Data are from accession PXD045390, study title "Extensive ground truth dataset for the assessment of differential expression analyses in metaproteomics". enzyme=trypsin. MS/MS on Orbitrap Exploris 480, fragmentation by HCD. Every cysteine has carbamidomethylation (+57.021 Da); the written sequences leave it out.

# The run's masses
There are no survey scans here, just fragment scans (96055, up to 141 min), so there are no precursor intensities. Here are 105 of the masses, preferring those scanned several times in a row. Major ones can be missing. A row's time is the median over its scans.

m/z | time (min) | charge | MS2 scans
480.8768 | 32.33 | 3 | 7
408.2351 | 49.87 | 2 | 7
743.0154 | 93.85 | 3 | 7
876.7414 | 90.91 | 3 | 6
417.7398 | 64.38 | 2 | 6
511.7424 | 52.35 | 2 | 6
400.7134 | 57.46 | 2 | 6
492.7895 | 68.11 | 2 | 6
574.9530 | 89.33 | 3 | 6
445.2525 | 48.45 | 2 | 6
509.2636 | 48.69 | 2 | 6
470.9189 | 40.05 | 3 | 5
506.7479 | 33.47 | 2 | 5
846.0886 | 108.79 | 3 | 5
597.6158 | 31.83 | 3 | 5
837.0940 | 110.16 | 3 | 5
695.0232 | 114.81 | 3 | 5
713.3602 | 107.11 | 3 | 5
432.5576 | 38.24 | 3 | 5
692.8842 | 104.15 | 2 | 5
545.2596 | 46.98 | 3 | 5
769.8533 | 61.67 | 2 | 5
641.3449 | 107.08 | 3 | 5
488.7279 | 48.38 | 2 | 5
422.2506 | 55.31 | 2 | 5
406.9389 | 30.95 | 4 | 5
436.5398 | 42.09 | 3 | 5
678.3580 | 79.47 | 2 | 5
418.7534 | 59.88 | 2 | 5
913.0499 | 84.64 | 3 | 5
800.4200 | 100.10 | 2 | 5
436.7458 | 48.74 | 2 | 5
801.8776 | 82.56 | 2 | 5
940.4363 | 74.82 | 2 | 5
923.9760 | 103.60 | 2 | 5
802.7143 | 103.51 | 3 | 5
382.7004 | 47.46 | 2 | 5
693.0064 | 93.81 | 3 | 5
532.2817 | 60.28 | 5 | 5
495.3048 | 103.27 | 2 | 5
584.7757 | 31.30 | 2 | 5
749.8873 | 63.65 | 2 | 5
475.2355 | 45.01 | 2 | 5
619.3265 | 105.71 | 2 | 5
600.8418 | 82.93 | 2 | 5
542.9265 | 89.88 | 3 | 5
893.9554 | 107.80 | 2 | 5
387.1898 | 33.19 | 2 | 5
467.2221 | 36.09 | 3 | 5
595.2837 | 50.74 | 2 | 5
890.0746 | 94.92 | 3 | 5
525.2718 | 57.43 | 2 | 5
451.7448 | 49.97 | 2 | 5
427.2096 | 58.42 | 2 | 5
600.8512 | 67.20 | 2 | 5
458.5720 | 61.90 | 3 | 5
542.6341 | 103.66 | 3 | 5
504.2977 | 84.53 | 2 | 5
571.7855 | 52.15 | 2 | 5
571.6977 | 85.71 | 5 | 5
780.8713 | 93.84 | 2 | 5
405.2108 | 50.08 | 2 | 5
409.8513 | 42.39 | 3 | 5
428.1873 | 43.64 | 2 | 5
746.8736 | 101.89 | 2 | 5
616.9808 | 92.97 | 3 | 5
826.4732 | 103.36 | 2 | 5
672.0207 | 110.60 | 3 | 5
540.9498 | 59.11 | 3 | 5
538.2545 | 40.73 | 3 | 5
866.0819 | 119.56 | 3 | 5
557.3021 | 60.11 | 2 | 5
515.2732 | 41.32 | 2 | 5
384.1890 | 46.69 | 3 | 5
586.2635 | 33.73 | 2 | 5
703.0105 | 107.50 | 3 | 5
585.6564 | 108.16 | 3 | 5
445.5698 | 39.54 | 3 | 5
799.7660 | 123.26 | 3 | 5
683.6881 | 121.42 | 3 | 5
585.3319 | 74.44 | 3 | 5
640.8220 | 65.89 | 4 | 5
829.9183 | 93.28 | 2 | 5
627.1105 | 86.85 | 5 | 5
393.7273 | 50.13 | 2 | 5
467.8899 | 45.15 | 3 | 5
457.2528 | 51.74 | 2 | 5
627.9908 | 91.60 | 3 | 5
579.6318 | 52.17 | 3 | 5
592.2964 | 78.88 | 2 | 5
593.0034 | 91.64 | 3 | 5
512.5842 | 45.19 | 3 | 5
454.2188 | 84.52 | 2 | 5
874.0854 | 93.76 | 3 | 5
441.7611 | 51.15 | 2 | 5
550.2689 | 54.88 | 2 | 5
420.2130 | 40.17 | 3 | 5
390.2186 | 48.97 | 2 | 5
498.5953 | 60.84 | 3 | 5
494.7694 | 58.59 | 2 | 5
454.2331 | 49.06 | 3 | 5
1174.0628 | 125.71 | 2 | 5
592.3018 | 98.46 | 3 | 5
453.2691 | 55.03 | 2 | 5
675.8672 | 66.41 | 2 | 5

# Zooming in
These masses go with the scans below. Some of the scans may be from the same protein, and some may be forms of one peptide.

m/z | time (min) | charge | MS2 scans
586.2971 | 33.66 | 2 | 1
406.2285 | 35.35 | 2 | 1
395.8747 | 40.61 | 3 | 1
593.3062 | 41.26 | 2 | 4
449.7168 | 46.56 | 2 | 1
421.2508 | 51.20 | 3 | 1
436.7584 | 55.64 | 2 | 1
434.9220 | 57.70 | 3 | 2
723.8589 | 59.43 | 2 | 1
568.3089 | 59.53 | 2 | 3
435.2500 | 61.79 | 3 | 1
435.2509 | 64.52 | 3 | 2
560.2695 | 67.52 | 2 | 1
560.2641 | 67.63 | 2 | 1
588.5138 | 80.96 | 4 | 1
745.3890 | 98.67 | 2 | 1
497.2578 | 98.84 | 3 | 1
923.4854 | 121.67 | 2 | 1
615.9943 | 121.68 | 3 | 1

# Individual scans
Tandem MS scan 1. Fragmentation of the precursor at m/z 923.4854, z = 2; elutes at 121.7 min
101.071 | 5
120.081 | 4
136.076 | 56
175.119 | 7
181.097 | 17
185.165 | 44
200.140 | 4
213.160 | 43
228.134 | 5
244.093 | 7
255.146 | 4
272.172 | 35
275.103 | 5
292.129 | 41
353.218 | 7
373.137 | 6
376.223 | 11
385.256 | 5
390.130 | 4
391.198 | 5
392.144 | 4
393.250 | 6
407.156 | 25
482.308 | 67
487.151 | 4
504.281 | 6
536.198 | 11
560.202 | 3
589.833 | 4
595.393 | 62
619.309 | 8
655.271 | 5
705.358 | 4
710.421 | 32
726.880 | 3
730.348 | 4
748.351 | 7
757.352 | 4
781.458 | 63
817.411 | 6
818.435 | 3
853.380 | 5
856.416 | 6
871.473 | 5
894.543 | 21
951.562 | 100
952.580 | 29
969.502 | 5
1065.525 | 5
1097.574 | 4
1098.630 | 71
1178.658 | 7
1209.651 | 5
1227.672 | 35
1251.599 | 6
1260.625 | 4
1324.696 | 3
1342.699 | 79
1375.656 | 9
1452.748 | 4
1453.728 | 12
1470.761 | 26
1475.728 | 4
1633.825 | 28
Peak identities: {"101.071": "imm(Q)", "120.081": "imm(F)", "136.076": "imm(Y)", "175.119": "y1", "185.165": "a2", "213.160": "b2", "244.093": "internal QD", "255.146": "y2-NH3", "272.172": "y2", "292.129": "internal YQ", "373.137": "internal QDE", "376.223": "b3", "385.256": "y3", "391.198": "internal VYQ", "392.144": "internal DEF", "407.156": "internal YQD", "482.308": "y4", "504.281": "b4", "536.198": "internal YQDE", "595.393": "y5", "619.309": "b5", "710.421": "y6", "726.880": "y13-H2O++", "748.351": "b6", "781.458": "y7", "817.411": "y14++", "894.543": "y8", "951.562": "y9", "1065.525": "b9", "1098.630": "y10", "1227.672": "y11", "1251.599": "b11", "1324.696": "y12-H2O", "1342.699": "y12", "1452.748": "y13-H2O", "1453.728": "y13-NH3", "1470.761": "y13", "1633.825": "y14"}
Peptide: LVYQDEFGLADLPLPR
Match confidence: 0.99
From: tetrahydrofolate synthase (folC2, Q1MND3, Rhizobium johnstonii)
Apparently also in the isolation window: VGLTVDYQIVDNFYAK, 2+, precursor 922.97. Ions: y6 757.352, y7 856.416, y8 969.502, y10 1260.625, y11 1375.656

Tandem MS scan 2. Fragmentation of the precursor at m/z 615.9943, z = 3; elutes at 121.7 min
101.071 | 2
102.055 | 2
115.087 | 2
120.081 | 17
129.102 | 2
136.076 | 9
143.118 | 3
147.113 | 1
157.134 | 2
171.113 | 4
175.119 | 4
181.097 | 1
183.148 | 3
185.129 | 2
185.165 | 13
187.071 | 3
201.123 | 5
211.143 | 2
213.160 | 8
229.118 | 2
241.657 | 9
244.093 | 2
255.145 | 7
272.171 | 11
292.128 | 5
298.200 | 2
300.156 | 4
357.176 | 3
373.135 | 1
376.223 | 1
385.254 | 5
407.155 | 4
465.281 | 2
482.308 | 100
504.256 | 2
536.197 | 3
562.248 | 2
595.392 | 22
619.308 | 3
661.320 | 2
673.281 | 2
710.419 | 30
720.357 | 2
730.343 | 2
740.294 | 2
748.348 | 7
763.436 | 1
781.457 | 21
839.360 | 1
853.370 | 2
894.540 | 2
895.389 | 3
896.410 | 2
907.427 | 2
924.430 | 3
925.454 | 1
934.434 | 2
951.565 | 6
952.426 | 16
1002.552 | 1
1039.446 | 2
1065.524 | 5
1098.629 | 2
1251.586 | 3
Same neutral mass as scan 1, at another charge and at about the same time. Recurring here: that scan's y3, y4, y5, y6, y7, y8, y9 and y10.
Peak identities: {"101.071": "imm(Q)", "102.055": "imm(E)", "120.081": "imm(F)", "136.076": "imm(Y)", "143.118": "internal GL-CO", "157.134": "internal LA-CO", "171.113": "internal GL", "175.119": "y1", "183.148": "internal LP-CO", "185.129": "internal LA", "185.165": "a2", "187.071": "internal AD", "201.123": "internal DL-CO", "211.143": "internal LP", "213.160": "b2", "229.118": "internal DL", "241.657": "y4++", "244.093": "internal QD", "255.145": "y2-NH3", "272.171": "y2", "292.128": "internal YQ", "298.200": "y5++", "300.156": "internal LAD", "357.176": "internal GLAD", "373.135": "internal QDE", "376.223": "b3", "385.254": "y3", "407.155": "internal YQD", "465.281": "y4-NH3", "482.308": "y4", "536.197": "internal YQDE", "595.392": "y5", "619.308": "b5", "710.419": "y6", "720.357": "a6", "730.343": "b6-H2O", "748.348": "b6", "781.457": "y7", "894.540": "y8", "934.434": "b8-H2O", "951.565": "y9", "1065.524": "b9", "1098.629": "y10", "1251.586": "b11"}
Peptide: LVYQDEFGLADLPLPR
Match confidence: 0.99
From: tetrahydrofolate synthase (folC2, Q1MND3, Rhizobium johnstonii)

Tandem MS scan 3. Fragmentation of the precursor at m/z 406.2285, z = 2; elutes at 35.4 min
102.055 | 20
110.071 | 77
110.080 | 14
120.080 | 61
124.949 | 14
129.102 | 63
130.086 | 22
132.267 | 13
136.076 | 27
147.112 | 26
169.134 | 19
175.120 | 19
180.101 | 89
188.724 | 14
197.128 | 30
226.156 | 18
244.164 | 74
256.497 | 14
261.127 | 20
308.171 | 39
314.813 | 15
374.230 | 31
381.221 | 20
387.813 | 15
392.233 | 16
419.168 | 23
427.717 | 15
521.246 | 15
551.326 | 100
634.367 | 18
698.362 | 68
Peak identities: {"110.071": "imm(H)", "129.102": "y1-H2O", "130.086": "y1-NH3", "147.112": "y1", "197.128": "b2-CH4SO", "244.164": "y2", "261.127": "b2", "308.171": "internal GLH", "374.230": "prec-CH4SO++", "381.221": "y3", "551.326": "y5", "634.367": "y6-CH4SO", "698.362": "y6"}
Peptide: LM[Oxidation]GLHPK
Match confidence: 0.99
From: tetrahydrofolate synthase (folC2, Q1MND3, Rhizobium johnstonii)

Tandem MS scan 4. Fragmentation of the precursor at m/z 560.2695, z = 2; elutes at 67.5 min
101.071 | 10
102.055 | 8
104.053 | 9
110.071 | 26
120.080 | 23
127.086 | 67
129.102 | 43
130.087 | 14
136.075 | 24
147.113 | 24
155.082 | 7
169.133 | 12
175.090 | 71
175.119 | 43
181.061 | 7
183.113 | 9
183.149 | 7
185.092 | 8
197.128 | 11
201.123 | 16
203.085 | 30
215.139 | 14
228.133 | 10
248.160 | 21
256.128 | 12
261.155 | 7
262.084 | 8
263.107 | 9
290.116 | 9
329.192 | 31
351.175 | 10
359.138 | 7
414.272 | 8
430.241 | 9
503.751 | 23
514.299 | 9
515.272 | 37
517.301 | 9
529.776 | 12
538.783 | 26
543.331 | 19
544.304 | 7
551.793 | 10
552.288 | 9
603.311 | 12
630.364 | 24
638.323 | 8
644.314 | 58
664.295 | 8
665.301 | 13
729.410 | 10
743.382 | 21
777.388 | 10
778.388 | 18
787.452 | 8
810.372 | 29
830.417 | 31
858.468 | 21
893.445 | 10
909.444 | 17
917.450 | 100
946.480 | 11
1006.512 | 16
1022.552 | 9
Peak identities: {"102.055": "imm(E)", "104.053": "imm(M)", "175.090": "a2", "175.119": "y1", "203.085": "b2", "290.116": "b3", "329.192": "y3", "359.138": "b4-H2O", "515.272": "y4", "644.314": "y5", "743.382": "y6", "830.417": "y7", "917.450": "y8"}
Peptide: AMSSVEWPGR
Match confidence: 0.99
From: tetrahydrofolate synthase (folC2, Q1MND3, Rhizobium johnstonii)

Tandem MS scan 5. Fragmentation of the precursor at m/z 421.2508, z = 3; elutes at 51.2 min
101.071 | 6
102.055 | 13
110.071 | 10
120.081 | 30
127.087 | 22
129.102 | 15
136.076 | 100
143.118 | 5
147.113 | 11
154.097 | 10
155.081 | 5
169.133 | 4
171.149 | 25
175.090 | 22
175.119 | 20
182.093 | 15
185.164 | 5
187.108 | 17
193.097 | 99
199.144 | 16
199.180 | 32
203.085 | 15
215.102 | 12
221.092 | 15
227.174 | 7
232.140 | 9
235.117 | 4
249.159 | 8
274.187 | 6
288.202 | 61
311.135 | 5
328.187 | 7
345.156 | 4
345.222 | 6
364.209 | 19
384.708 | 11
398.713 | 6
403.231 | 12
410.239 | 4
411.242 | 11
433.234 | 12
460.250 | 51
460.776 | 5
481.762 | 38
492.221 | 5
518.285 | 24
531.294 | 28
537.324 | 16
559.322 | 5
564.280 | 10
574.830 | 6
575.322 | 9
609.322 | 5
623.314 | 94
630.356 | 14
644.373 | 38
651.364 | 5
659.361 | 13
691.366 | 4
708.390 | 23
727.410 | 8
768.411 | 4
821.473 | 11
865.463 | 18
Peak identities: {"110.071": "imm(H)", "129.102": "y1-H2O", "147.113": "y1", "199.180": "a2", "227.174": "b2", "411.242": "y7++", "460.776": "y8++", "518.285": "y9++", "537.324": "y4", "574.830": "y10++", "651.364": "y5", "691.366": "y6-NH3", "708.390": "y6", "821.473": "y7"}
Peptide: LLDVLGNPHRK
Match confidence: 0.90
From: tetrahydrofolate synthase (folC2, Q1MND3, Rhizobium johnstonii)

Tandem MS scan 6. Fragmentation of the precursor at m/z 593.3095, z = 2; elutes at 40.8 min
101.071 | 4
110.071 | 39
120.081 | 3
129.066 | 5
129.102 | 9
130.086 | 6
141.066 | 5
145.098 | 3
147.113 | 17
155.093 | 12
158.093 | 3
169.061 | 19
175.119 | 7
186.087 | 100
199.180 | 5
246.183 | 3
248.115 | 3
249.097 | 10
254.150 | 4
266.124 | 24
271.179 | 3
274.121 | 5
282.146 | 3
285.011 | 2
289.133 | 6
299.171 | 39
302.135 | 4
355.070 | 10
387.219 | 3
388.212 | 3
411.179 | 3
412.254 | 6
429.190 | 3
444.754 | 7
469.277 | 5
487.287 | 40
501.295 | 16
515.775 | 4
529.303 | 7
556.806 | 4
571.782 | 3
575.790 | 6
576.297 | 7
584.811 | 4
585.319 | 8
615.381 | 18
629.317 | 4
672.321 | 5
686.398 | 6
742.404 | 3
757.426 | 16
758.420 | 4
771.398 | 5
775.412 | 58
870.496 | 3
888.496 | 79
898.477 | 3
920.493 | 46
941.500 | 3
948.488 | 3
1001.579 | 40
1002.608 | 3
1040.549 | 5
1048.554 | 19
Peak identities: {"101.071": "imm(Q)", "110.071": "imm(H)", "158.093": "y1-NH3", "175.119": "y1", "248.115": "b2-H2O", "249.097": "b2-NH3", "266.124": "b2", "271.179": "y2-NH3", "411.179": "b3-H2O", "429.190": "b3", "686.398": "y7", "757.426": "y8", "920.493": "y9", "1048.554": "y10"}
Peptide: HQYANAAAAIR
Match confidence: 0.99
From: tetrahydrofolate synthase (folC2, Q1MND3, Rhizobium johnstonii)

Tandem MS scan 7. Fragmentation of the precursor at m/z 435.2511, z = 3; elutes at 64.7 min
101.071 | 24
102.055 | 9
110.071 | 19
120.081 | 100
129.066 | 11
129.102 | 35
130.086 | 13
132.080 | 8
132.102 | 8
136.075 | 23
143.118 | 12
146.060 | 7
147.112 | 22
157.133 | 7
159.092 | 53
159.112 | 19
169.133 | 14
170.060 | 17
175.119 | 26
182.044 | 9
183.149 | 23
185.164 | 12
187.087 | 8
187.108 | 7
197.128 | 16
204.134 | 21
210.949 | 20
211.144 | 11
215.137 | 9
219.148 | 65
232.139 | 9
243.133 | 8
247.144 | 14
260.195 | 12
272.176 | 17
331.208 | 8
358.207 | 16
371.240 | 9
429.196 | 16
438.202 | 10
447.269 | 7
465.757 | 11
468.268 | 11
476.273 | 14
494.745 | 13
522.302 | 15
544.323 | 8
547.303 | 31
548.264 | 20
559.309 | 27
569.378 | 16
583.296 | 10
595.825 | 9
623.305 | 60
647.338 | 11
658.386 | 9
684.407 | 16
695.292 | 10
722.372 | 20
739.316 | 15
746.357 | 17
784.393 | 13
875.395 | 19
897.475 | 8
Peak identities: {"110.071": "imm(H)", "129.102": "y1-H2O", "130.086": "y1-NH3", "147.112": "y1", "183.149": "a2", "187.108": "y2-NH3", "204.134": "y2", "211.144": "b2", "547.303": "y11++", "548.264": "y6", "595.825": "y12++", "647.338": "y7", "784.393": "y8", "897.475": "y9"}
Peptide: LPPVIHVAGTN[Deamidated]GK
Match confidence: 0.95
From: tetrahydrofolate synthase (folC2, Q1MND3, Rhizobium johnstonii)

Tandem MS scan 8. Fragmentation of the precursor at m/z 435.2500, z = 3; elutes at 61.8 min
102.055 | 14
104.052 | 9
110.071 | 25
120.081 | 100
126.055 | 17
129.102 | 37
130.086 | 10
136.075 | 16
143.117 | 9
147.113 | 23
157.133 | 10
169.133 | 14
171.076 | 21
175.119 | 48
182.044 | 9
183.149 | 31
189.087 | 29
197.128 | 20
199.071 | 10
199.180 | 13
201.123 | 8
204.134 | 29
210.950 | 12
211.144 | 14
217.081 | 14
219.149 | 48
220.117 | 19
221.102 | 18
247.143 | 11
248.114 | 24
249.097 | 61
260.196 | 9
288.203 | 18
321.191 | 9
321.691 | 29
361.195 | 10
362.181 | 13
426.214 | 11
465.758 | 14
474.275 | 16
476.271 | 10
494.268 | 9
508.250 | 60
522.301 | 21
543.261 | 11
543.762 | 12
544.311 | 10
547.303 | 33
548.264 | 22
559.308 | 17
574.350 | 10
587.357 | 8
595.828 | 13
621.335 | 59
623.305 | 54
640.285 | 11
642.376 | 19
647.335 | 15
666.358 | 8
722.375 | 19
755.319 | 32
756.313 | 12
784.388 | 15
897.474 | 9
Same precursor as scan 7, but 3 min earlier. Shared peaks include scan 7's y1, y2, y6, y7, y8, y9, y11++ and y12++.
Peak identities: {"110.071": "imm(H)", "129.102": "y1-H2O", "130.086": "y1-NH3", "147.113": "y1", "183.149": "a2", "204.134": "y2", "211.144": "b2", "547.303": "y11++", "548.264": "y6", "595.828": "y12++", "647.335": "y7", "784.388": "y8", "897.474": "y9"}
Peptide: LPPVIHVAGTN[Deamidated]GK
Match confidence: 0.95
From: tetrahydrofolate synthase (folC2, Q1MND3, Rhizobium johnstonii)

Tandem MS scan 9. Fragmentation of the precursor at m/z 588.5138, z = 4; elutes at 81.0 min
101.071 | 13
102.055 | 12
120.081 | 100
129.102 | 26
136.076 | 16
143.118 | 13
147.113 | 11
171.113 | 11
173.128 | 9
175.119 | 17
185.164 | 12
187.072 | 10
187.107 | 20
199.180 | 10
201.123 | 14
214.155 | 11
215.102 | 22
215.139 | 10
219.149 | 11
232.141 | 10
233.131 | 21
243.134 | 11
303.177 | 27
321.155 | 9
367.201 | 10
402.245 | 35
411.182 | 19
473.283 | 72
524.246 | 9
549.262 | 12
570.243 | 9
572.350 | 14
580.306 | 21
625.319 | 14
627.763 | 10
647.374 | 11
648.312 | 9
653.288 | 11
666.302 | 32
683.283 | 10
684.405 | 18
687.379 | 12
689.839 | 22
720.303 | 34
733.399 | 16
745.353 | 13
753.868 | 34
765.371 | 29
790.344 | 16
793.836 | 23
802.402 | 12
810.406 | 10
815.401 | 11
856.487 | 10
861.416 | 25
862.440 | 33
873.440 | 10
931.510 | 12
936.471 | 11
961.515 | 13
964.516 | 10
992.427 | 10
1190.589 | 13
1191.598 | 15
Peak identities: {"101.071": "imm(Q)", "102.055": "imm(E)", "120.081": "imm(F)", "136.076": "imm(Y)", "175.119": "y1", "232.141": "y2", "411.182": "b3", "524.246": "y4", "549.262": "b10++", "570.243": "y9++", "627.763": "y10++", "653.288": "y5", "666.302": "b6", "683.283": "y11-NH3++", "720.303": "y12++", "765.371": "b7", "790.344": "y6", "793.836": "y13++", "992.427": "y8"}
Peptide: LHCPSAVFGQDFMAHEEYGR
Match confidence: 0.99
From: tetrahydrofolate synthase (folC2, Q1MND3, Rhizobium johnstonii)
Apparently also in the isolation window: IKELYLEADDVAVAGR, 3+, precursor 587.98. Ions: y3 303.177, y4 402.245, y5 473.283, y6 572.350, b5 647.374, y7 687.379, y8 802.402, y9 873.440, b10 1190.589

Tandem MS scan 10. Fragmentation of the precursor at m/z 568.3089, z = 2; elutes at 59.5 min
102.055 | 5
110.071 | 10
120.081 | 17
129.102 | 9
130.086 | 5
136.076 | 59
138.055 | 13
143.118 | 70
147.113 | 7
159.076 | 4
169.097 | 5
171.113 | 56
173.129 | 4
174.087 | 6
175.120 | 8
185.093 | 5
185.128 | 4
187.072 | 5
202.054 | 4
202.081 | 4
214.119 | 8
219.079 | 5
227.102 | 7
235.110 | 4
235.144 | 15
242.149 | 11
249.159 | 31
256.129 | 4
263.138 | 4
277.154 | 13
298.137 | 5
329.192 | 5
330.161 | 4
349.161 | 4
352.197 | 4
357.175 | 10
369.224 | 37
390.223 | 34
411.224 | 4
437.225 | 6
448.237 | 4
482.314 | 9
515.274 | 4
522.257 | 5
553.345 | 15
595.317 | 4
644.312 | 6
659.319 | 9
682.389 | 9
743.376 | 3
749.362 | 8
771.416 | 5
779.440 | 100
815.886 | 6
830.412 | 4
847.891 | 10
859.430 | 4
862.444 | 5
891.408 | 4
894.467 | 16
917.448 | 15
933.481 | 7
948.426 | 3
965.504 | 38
Peak identities: {"102.055": "imm(E)", "143.118": "a2", "159.076": "internal AD-CO", "171.113": "b2", "175.120": "y1", "185.128": "internal AL", "187.072": "internal AD", "227.102": "internal PE", "242.149": "b3", "298.137": "internal PEA", "352.197": "y3-NH3", "357.175": "b4", "369.224": "y3", "390.223": "y7++", "411.224": "internal PEAL", "553.345": "y5", "682.389": "y6", "779.440": "y7", "894.467": "y8", "965.504": "y9"}
Peptide: AVADPEALPPR
Match confidence: 0.99
From: tetrahydrofolate synthase (folC2, Q1MND3, Rhizobium johnstonii)

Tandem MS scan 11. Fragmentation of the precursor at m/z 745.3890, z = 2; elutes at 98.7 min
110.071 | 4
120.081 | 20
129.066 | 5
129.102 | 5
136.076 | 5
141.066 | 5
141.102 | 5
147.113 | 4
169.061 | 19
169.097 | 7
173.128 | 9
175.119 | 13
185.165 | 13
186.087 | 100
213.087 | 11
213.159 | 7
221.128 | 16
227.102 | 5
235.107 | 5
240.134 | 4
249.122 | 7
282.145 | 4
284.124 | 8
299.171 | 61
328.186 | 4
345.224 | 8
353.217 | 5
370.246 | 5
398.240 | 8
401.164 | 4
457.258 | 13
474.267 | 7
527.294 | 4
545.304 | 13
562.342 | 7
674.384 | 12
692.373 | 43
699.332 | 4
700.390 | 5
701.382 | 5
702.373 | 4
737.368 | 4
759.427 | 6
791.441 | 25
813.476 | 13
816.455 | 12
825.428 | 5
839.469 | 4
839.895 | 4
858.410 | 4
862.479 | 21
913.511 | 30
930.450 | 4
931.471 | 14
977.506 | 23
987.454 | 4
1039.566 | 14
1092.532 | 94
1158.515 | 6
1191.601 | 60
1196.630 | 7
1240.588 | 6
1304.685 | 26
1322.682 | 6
Peak identities: {"120.081": "imm(F)", "169.061": "b2-NH3", "175.119": "y1", "185.165": "internal LV-CO", "186.087": "b2", "213.159": "internal LV", "282.145": "b3-NH3", "299.171": "b3", "328.186": "internal LVD", "345.224": "y3", "370.246": "a4", "398.240": "b4", "401.164": "internal VDDA", "474.267": "y4", "527.294": "y5-H2O", "545.304": "y5", "692.373": "y6", "699.332": "b7", "791.441": "y7", "862.479": "y8", "977.506": "y9", "1092.532": "y10", "1191.601": "y11", "1304.685": "y12"}
Peptide: GQLVDDAVFAEAVR
Match confidence: 0.99
From: tetrahydrofolate synthase (folC2, Q1MND3, Rhizobium johnstonii)
Apparently also in the isolation window: KLEITDLPEPDAPAAGEVTLR, 3+, precursor 745.73. Ions: y6 674.384, b6 700.390, b7 813.476, y8 816.455, y9 913.511, b9 1039.566, y12 1196.630, b12 1322.682

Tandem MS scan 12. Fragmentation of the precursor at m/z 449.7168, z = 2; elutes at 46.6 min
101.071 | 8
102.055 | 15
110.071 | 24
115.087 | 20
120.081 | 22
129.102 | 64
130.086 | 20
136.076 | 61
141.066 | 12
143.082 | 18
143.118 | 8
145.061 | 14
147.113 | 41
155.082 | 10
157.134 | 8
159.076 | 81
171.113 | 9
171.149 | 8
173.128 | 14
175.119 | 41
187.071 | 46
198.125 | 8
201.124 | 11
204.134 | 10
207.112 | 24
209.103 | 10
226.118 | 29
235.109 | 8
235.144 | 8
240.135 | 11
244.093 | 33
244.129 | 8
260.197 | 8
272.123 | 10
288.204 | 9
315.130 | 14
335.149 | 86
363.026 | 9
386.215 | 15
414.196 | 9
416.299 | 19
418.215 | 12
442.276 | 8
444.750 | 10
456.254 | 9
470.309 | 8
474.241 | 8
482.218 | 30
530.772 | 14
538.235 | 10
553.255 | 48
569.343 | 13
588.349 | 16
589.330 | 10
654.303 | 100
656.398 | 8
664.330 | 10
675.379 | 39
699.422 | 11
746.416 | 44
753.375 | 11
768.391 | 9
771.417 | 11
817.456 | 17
Peak identities: {"120.081": "imm(F)", "145.061": "b2", "175.119": "y1", "226.118": "b3-H2O", "244.129": "b3", "335.149": "y2", "482.218": "y3", "553.255": "y4", "654.303": "y5", "753.375": "y6"}
Peptide: GSVTAFCR with an M+1 precursor
Match confidence: 0.99
From: tetrahydrofolate synthase (folC2, Q1MND3, Rhizobium johnstonii)

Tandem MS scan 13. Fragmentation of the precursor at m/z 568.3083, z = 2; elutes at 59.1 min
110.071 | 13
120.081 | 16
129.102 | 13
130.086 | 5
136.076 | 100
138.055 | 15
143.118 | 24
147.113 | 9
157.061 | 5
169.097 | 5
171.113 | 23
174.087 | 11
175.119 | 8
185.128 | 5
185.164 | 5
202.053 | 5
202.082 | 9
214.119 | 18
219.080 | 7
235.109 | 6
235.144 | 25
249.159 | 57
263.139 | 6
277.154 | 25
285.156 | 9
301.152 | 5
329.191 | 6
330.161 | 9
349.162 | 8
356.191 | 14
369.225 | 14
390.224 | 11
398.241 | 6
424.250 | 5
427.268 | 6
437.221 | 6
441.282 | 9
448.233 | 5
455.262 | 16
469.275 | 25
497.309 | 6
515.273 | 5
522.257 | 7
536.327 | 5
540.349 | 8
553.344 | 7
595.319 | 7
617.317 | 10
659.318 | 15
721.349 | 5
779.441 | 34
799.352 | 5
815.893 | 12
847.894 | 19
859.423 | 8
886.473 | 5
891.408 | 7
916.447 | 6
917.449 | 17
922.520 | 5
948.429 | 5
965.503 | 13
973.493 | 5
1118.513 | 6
The same precursor as scan 10 and at about the same time. Recurring here: scan 10's b2, y1, y3, y5, y7, y7++ and y9.
Peak identities: {"143.118": "a2", "171.113": "b2", "175.119": "y1", "369.225": "y3", "390.224": "y7++", "553.344": "y5", "779.441": "y7", "965.503": "y9"}
Peptide: AVADPEALPPR
Match confidence: 0.99
From: tetrahydrofolate synthase (folC2, Q1MND3, Rhizobium johnstonii)

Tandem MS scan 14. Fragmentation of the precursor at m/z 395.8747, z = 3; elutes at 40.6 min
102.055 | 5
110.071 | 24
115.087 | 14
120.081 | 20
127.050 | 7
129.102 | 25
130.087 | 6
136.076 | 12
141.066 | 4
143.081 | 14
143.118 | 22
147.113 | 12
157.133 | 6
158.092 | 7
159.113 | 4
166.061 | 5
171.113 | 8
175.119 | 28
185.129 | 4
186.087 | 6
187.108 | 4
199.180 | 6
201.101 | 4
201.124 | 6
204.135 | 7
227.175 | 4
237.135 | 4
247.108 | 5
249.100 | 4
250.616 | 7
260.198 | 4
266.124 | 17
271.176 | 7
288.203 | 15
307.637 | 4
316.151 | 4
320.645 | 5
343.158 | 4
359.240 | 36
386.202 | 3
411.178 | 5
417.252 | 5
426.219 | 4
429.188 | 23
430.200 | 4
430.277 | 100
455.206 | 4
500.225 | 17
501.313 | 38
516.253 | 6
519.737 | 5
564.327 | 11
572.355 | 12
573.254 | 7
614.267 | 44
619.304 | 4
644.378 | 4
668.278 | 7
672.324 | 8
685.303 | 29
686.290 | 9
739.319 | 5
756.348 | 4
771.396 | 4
Same neutral mass as scan 6, in a different charge state and at about the same time. Shared peaks include scan 6's b2, b3 and y1.
Peak identities: {"110.071": "imm(H)", "115.087": "internal AA-CO", "136.076": "imm(Y)", "143.081": "internal AA", "157.133": "internal AI-CO", "158.092": "y1-NH3", "175.119": "y1", "185.129": "internal AI", "186.087": "internal AN", "249.100": "b2-NH3", "250.616": "b4++", "266.124": "b2", "271.176": "y2-NH3", "288.203": "y2", "307.637": "b5++", "343.158": "b6++", "359.240": "y3", "411.178": "b3-H2O", "429.188": "b3", "430.277": "y4", "500.225": "b4", "501.313": "y5", "572.355": "y6", "614.267": "b5", "668.278": "b6-NH3", "685.303": "b6", "739.319": "b7-NH3", "756.348": "b7"}
Peptide: HQYANAAAAIR
Match confidence: 0.99
From: tetrahydrofolate synthase (folC2, Q1MND3, Rhizobium johnstonii)

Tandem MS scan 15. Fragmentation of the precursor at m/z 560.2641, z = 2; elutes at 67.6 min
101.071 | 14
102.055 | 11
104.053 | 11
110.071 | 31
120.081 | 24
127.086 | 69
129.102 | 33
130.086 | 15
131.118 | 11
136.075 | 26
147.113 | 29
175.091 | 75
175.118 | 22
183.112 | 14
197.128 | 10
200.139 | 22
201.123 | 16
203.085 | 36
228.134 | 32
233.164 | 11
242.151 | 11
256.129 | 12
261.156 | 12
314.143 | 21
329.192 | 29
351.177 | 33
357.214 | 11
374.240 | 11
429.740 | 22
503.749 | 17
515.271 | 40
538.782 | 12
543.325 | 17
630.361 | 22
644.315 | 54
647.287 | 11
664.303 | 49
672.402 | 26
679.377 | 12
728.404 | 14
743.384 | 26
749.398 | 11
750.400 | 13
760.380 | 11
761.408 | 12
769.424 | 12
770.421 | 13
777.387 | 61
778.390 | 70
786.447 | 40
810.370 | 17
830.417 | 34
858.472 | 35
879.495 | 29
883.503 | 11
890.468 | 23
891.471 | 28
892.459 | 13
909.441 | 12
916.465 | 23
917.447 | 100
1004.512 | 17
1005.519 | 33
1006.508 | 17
Same precursor as scan 4 and at about the same time. The peaks in common include scan 4's b2, y1, y3, y4, y5, y6, y7 and y8.
Peak identities: {"102.055": "imm(E)", "104.053": "imm(M)", "175.091": "a2", "175.118": "y1", "203.085": "b2", "314.143": "y5-NH3++", "329.192": "y3", "515.271": "y4", "644.315": "y5", "743.384": "y6", "830.417": "y7", "917.447": "y8"}
Peptide: AMSSVEWPGR
Match confidence: 0.99
From: tetrahydrofolate synthase (folC2, Q1MND3, Rhizobium johnstonii)
Apparently also in the isolation window: VNHPSEILNIGQQVK, 3+, precursor 559.31. Ions: y1 147.113, b3 351.177, y3 374.240, b6 664.303, y6 672.402, b7 777.387, y7 786.447, b8 890.468, b9 1004.512

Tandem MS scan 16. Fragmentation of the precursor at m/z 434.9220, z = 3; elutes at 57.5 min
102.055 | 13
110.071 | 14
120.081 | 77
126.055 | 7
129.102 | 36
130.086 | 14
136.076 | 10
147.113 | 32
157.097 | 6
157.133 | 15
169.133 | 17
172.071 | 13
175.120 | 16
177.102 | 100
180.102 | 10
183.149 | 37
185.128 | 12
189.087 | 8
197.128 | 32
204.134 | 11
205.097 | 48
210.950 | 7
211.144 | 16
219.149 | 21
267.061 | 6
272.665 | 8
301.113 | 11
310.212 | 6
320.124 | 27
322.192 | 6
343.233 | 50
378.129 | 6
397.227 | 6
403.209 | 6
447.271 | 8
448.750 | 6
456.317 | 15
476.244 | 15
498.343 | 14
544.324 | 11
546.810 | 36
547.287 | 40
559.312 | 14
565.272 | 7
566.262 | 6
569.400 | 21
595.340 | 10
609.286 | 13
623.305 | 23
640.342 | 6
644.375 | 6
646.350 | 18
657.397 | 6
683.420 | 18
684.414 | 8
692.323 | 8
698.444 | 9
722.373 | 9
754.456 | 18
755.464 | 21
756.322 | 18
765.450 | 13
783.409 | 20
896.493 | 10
Relative to scan 8, this peptide measures about 0.98 Da lighter. The peaks in common include that scan's b2, y1 and y2. Shifted by that mass, divided by the ion's charge: that scan's y6 to 547.287, y7 to 646.350, y8 to 783.409, y9 to 896.493, y11++ to 546.810.
Peak identities: {"110.071": "imm(H)", "129.102": "y1-H2O", "130.086": "y1-NH3", "147.113": "y1", "183.149": "a2", "204.134": "y2", "211.144": "b2", "310.212": "internal PVI", "397.227": "y12+++", "447.271": "internal PVIH", "448.750": "y9++", "476.244": "y5", "544.324": "internal PPVIH", "546.810": "y11++", "547.287": "y6", "595.340": "y12++", "646.350": "y7", "783.409": "y8", "896.493": "y9"}
Peptide: LPPVIHVAGTNGK
Match confidence: 0.99
From: tetrahydrofolate synthase (folC2, Q1MND3, Rhizobium johnstonii)
Apparently also in the isolation window: NGEIIPVK, 2+, precursor 435.26. Ions: b2 172.071, b3 301.113, y3 343.233, y4 456.317, y5 569.400, y6 698.444, y7 755.464

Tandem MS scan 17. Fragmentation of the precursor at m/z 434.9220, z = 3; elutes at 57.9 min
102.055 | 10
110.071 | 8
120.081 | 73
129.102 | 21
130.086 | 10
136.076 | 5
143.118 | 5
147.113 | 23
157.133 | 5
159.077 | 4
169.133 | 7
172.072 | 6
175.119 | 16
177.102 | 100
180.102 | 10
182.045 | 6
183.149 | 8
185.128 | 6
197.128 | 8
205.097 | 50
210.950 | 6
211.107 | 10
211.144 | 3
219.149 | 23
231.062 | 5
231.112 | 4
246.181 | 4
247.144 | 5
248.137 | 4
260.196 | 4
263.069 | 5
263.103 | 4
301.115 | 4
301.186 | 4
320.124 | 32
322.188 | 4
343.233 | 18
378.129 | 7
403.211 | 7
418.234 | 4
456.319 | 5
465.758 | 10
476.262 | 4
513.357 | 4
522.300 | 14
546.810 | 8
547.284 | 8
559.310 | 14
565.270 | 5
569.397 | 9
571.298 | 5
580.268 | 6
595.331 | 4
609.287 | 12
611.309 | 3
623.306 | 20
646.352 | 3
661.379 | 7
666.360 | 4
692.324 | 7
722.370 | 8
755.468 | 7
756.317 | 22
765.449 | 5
Same precursor as scan 16 and at about the same time. Shared peaks include scan 16's b2, y1, y6, y7 and y11++.
Peak identities: {"110.071": "imm(H)", "129.102": "y1-H2O", "130.086": "y1-NH3", "147.113": "y1", "183.149": "a2", "211.144": "b2", "546.810": "y11++", "547.284": "y6", "646.352": "y7"}
Peptide: LPPVIHVAGTNGK
Match confidence: 0.90
From: tetrahydrofolate synthase (folC2, Q1MND3, Rhizobium johnstonii)
Apparently also in the isolation window: NGEIIPVK, 2+, precursor 435.26. Ions: b2 172.072, y2 246.181, b3 301.115, y3 343.233, y4 456.319, y7 755.468

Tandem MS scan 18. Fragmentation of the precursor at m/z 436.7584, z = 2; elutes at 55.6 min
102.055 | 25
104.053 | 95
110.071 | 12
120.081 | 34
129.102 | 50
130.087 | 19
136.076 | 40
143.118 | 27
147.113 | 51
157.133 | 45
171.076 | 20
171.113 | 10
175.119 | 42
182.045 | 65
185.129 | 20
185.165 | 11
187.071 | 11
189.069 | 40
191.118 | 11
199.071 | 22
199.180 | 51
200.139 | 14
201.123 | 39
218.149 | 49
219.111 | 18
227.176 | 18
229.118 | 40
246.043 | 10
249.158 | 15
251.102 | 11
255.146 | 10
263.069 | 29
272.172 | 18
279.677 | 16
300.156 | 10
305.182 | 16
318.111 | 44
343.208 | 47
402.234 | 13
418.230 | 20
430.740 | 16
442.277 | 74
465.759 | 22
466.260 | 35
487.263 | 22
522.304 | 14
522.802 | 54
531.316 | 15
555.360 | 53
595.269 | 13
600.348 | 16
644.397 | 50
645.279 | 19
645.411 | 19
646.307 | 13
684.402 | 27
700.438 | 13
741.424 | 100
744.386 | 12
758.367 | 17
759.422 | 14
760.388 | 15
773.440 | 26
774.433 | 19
Peak identities: {"102.055": "imm(E)", "129.102": "y1-H2O", "130.087": "y1-NH3", "147.113": "y1", "201.123": "a2", "229.118": "b2", "418.230": "y4", "531.316": "y5", "644.397": "y6", "773.440": "y7"}
Peptide: VELIAAEK
Match confidence: 0.75
Next best: VELIAEAK, probability 0.10; anything else, probability 0.15
Two adjacent residues could be the other way round.
From: tetrahydrofolate synthase (folC2, Q1MND3, Rhizobium johnstonii), if the peptide is right
Apparently also in the isolation window: MGELVAPR, 2+, precursor 436.74. Ions: y1 175.119, b2 189.069, y2 272.172, b3 318.111, y3 343.208, y4 442.277, y5 555.360, y6 684.402, y7 741.424

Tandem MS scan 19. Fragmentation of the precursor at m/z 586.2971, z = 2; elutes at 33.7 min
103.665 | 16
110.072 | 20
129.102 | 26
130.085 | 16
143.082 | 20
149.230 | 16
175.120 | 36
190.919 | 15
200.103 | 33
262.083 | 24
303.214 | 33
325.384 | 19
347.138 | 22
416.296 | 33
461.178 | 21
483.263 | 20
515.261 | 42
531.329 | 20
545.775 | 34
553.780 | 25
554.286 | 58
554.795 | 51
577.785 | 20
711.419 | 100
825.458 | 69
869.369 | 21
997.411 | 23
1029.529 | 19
Peak identities: none
Peptide: unidentified

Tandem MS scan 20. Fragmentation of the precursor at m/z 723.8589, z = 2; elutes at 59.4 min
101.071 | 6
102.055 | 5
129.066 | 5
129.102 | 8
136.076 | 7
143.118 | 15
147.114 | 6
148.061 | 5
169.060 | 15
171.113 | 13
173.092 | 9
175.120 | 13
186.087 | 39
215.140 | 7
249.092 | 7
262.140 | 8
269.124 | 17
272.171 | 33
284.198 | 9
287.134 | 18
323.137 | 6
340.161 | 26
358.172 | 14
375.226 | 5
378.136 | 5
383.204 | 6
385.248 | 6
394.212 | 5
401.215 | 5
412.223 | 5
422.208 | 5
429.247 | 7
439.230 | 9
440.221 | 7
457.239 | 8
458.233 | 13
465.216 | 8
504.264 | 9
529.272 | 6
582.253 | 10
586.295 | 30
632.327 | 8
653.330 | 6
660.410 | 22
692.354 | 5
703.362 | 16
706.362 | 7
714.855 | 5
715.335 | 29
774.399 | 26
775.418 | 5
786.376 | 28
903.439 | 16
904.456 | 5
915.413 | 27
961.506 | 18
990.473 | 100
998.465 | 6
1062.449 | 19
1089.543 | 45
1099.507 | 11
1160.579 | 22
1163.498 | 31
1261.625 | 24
Peak identities: {"101.071": "imm(Q)", "102.055": "imm(E)", "129.102": "y1-H2O", "147.114": "y1", "169.060": "b2-NH3", "173.092": "internal TA", "186.087": "b2", "262.140": "y2", "269.124": "b3-H2O", "287.134": "b3", "340.161": "b4-H2O", "358.172": "b4", "375.226": "y3", "429.247": "a5", "439.230": "b5-H2O", "457.239": "b5", "504.264": "y4", "632.327": "y5", "703.362": "y6", "714.855": "prec-H2O++", "774.399": "y7", "903.439": "y8", "990.473": "y9", "1089.543": "y10", "1160.579": "y11", "1261.625": "y12"}
Peptide: GQTAVSEAAQEIDK
Match confidence: 0.99
From: tetrahydrofolate synthase (folC2, Q1MND3, Rhizobium johnstonii)
Apparently also in the isolation window: GIITM[Oxidation]EAEGAGEPR, 2+, precursor 723.85. Ions: b2 171.113, y1 175.120, y2 272.171, b3 284.198, y3 401.215, y4 458.233, y5 529.272, y6 586.295, y7 715.335, y8 786.376, y9 915.413, y10 1062.449, y11 1163.498

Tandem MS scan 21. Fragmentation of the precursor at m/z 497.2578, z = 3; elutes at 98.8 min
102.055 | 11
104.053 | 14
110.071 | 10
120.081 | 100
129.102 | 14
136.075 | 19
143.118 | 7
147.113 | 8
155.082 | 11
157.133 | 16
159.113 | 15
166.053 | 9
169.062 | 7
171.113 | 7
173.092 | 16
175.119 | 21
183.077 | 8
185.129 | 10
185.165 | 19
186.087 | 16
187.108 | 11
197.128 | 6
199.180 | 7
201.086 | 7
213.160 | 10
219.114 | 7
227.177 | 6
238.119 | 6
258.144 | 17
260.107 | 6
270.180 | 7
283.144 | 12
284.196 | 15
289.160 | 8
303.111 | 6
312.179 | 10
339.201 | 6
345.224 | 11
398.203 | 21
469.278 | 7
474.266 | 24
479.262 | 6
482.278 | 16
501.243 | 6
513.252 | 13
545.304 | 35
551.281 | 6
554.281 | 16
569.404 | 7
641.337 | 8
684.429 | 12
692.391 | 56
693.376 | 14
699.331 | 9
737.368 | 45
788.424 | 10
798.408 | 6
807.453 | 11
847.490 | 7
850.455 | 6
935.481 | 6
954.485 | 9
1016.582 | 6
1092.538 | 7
Same neutral mass as scan 11, in a different charge state and at about the same time. Shared peaks include that scan's b2, b7, y1, y3, y4, y5 and y10.
Peak identities: {"102.055": "imm(E)", "120.081": "imm(F)", "169.062": "b2-NH3", "175.119": "y1", "186.087": "b2", "345.224": "y3", "474.266": "y4", "545.304": "y5", "699.331": "b7", "798.408": "b8", "1092.538": "y10"}
Peptide: GQLVDDAVFAEAVR
Match confidence: 0.99
From: tetrahydrofolate synthase (folC2, Q1MND3, Rhizobium johnstonii)

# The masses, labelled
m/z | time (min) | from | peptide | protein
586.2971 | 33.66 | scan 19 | unassigned | -
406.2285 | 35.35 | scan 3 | LM[Oxidation]GLHPK | folC2
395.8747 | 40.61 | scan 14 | HQYANAAAAIR | folC2
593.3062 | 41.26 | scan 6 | HQYANAAAAIR | folC2
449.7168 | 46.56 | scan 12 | GSVTAFCR with an M+1 precursor | folC2
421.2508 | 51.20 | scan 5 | LLDVLGNPHRK | folC2
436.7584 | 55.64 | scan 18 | VELIAAEK (uncertain) | folC2, if the peptide is right
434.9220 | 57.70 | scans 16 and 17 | LPPVIHVAGTNGK | folC2
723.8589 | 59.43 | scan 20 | GQTAVSEAAQEIDK | folC2
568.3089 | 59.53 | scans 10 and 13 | AVADPEALPPR | folC2
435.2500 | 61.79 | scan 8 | LPPVIHVAGTN[Deamidated]GK | folC2
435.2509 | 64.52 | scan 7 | LPPVIHVAGTN[Deamidated]GK | folC2
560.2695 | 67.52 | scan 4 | AMSSVEWPGR | folC2
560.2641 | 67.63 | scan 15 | AMSSVEWPGR | folC2
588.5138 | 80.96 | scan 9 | LHCPSAVFGQDFMAHEEYGR | folC2
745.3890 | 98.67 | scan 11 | GQLVDDAVFAEAVR | folC2
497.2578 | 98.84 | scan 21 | GQLVDDAVFAEAVR | folC2
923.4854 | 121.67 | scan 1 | LVYQDEFGLADLPLPR | folC2
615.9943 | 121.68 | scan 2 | LVYQDEFGLADLPLPR | folC2

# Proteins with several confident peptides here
- Scans 1, 2, 3, 4, 5, 6, 7, 8, 9, 10, 11, 12, 13, 14, 15, 16, 17, 20 and 21: 11 peptides of tetrahydrofolate synthase (folC2, Q1MND3, Rhizobium johnstonii). These scans cover residues 5-25, 37-68, 102-115, 225-260, 265-275, 292-301 and 418-428 of its 450 residues. Scan 18 may belong here too.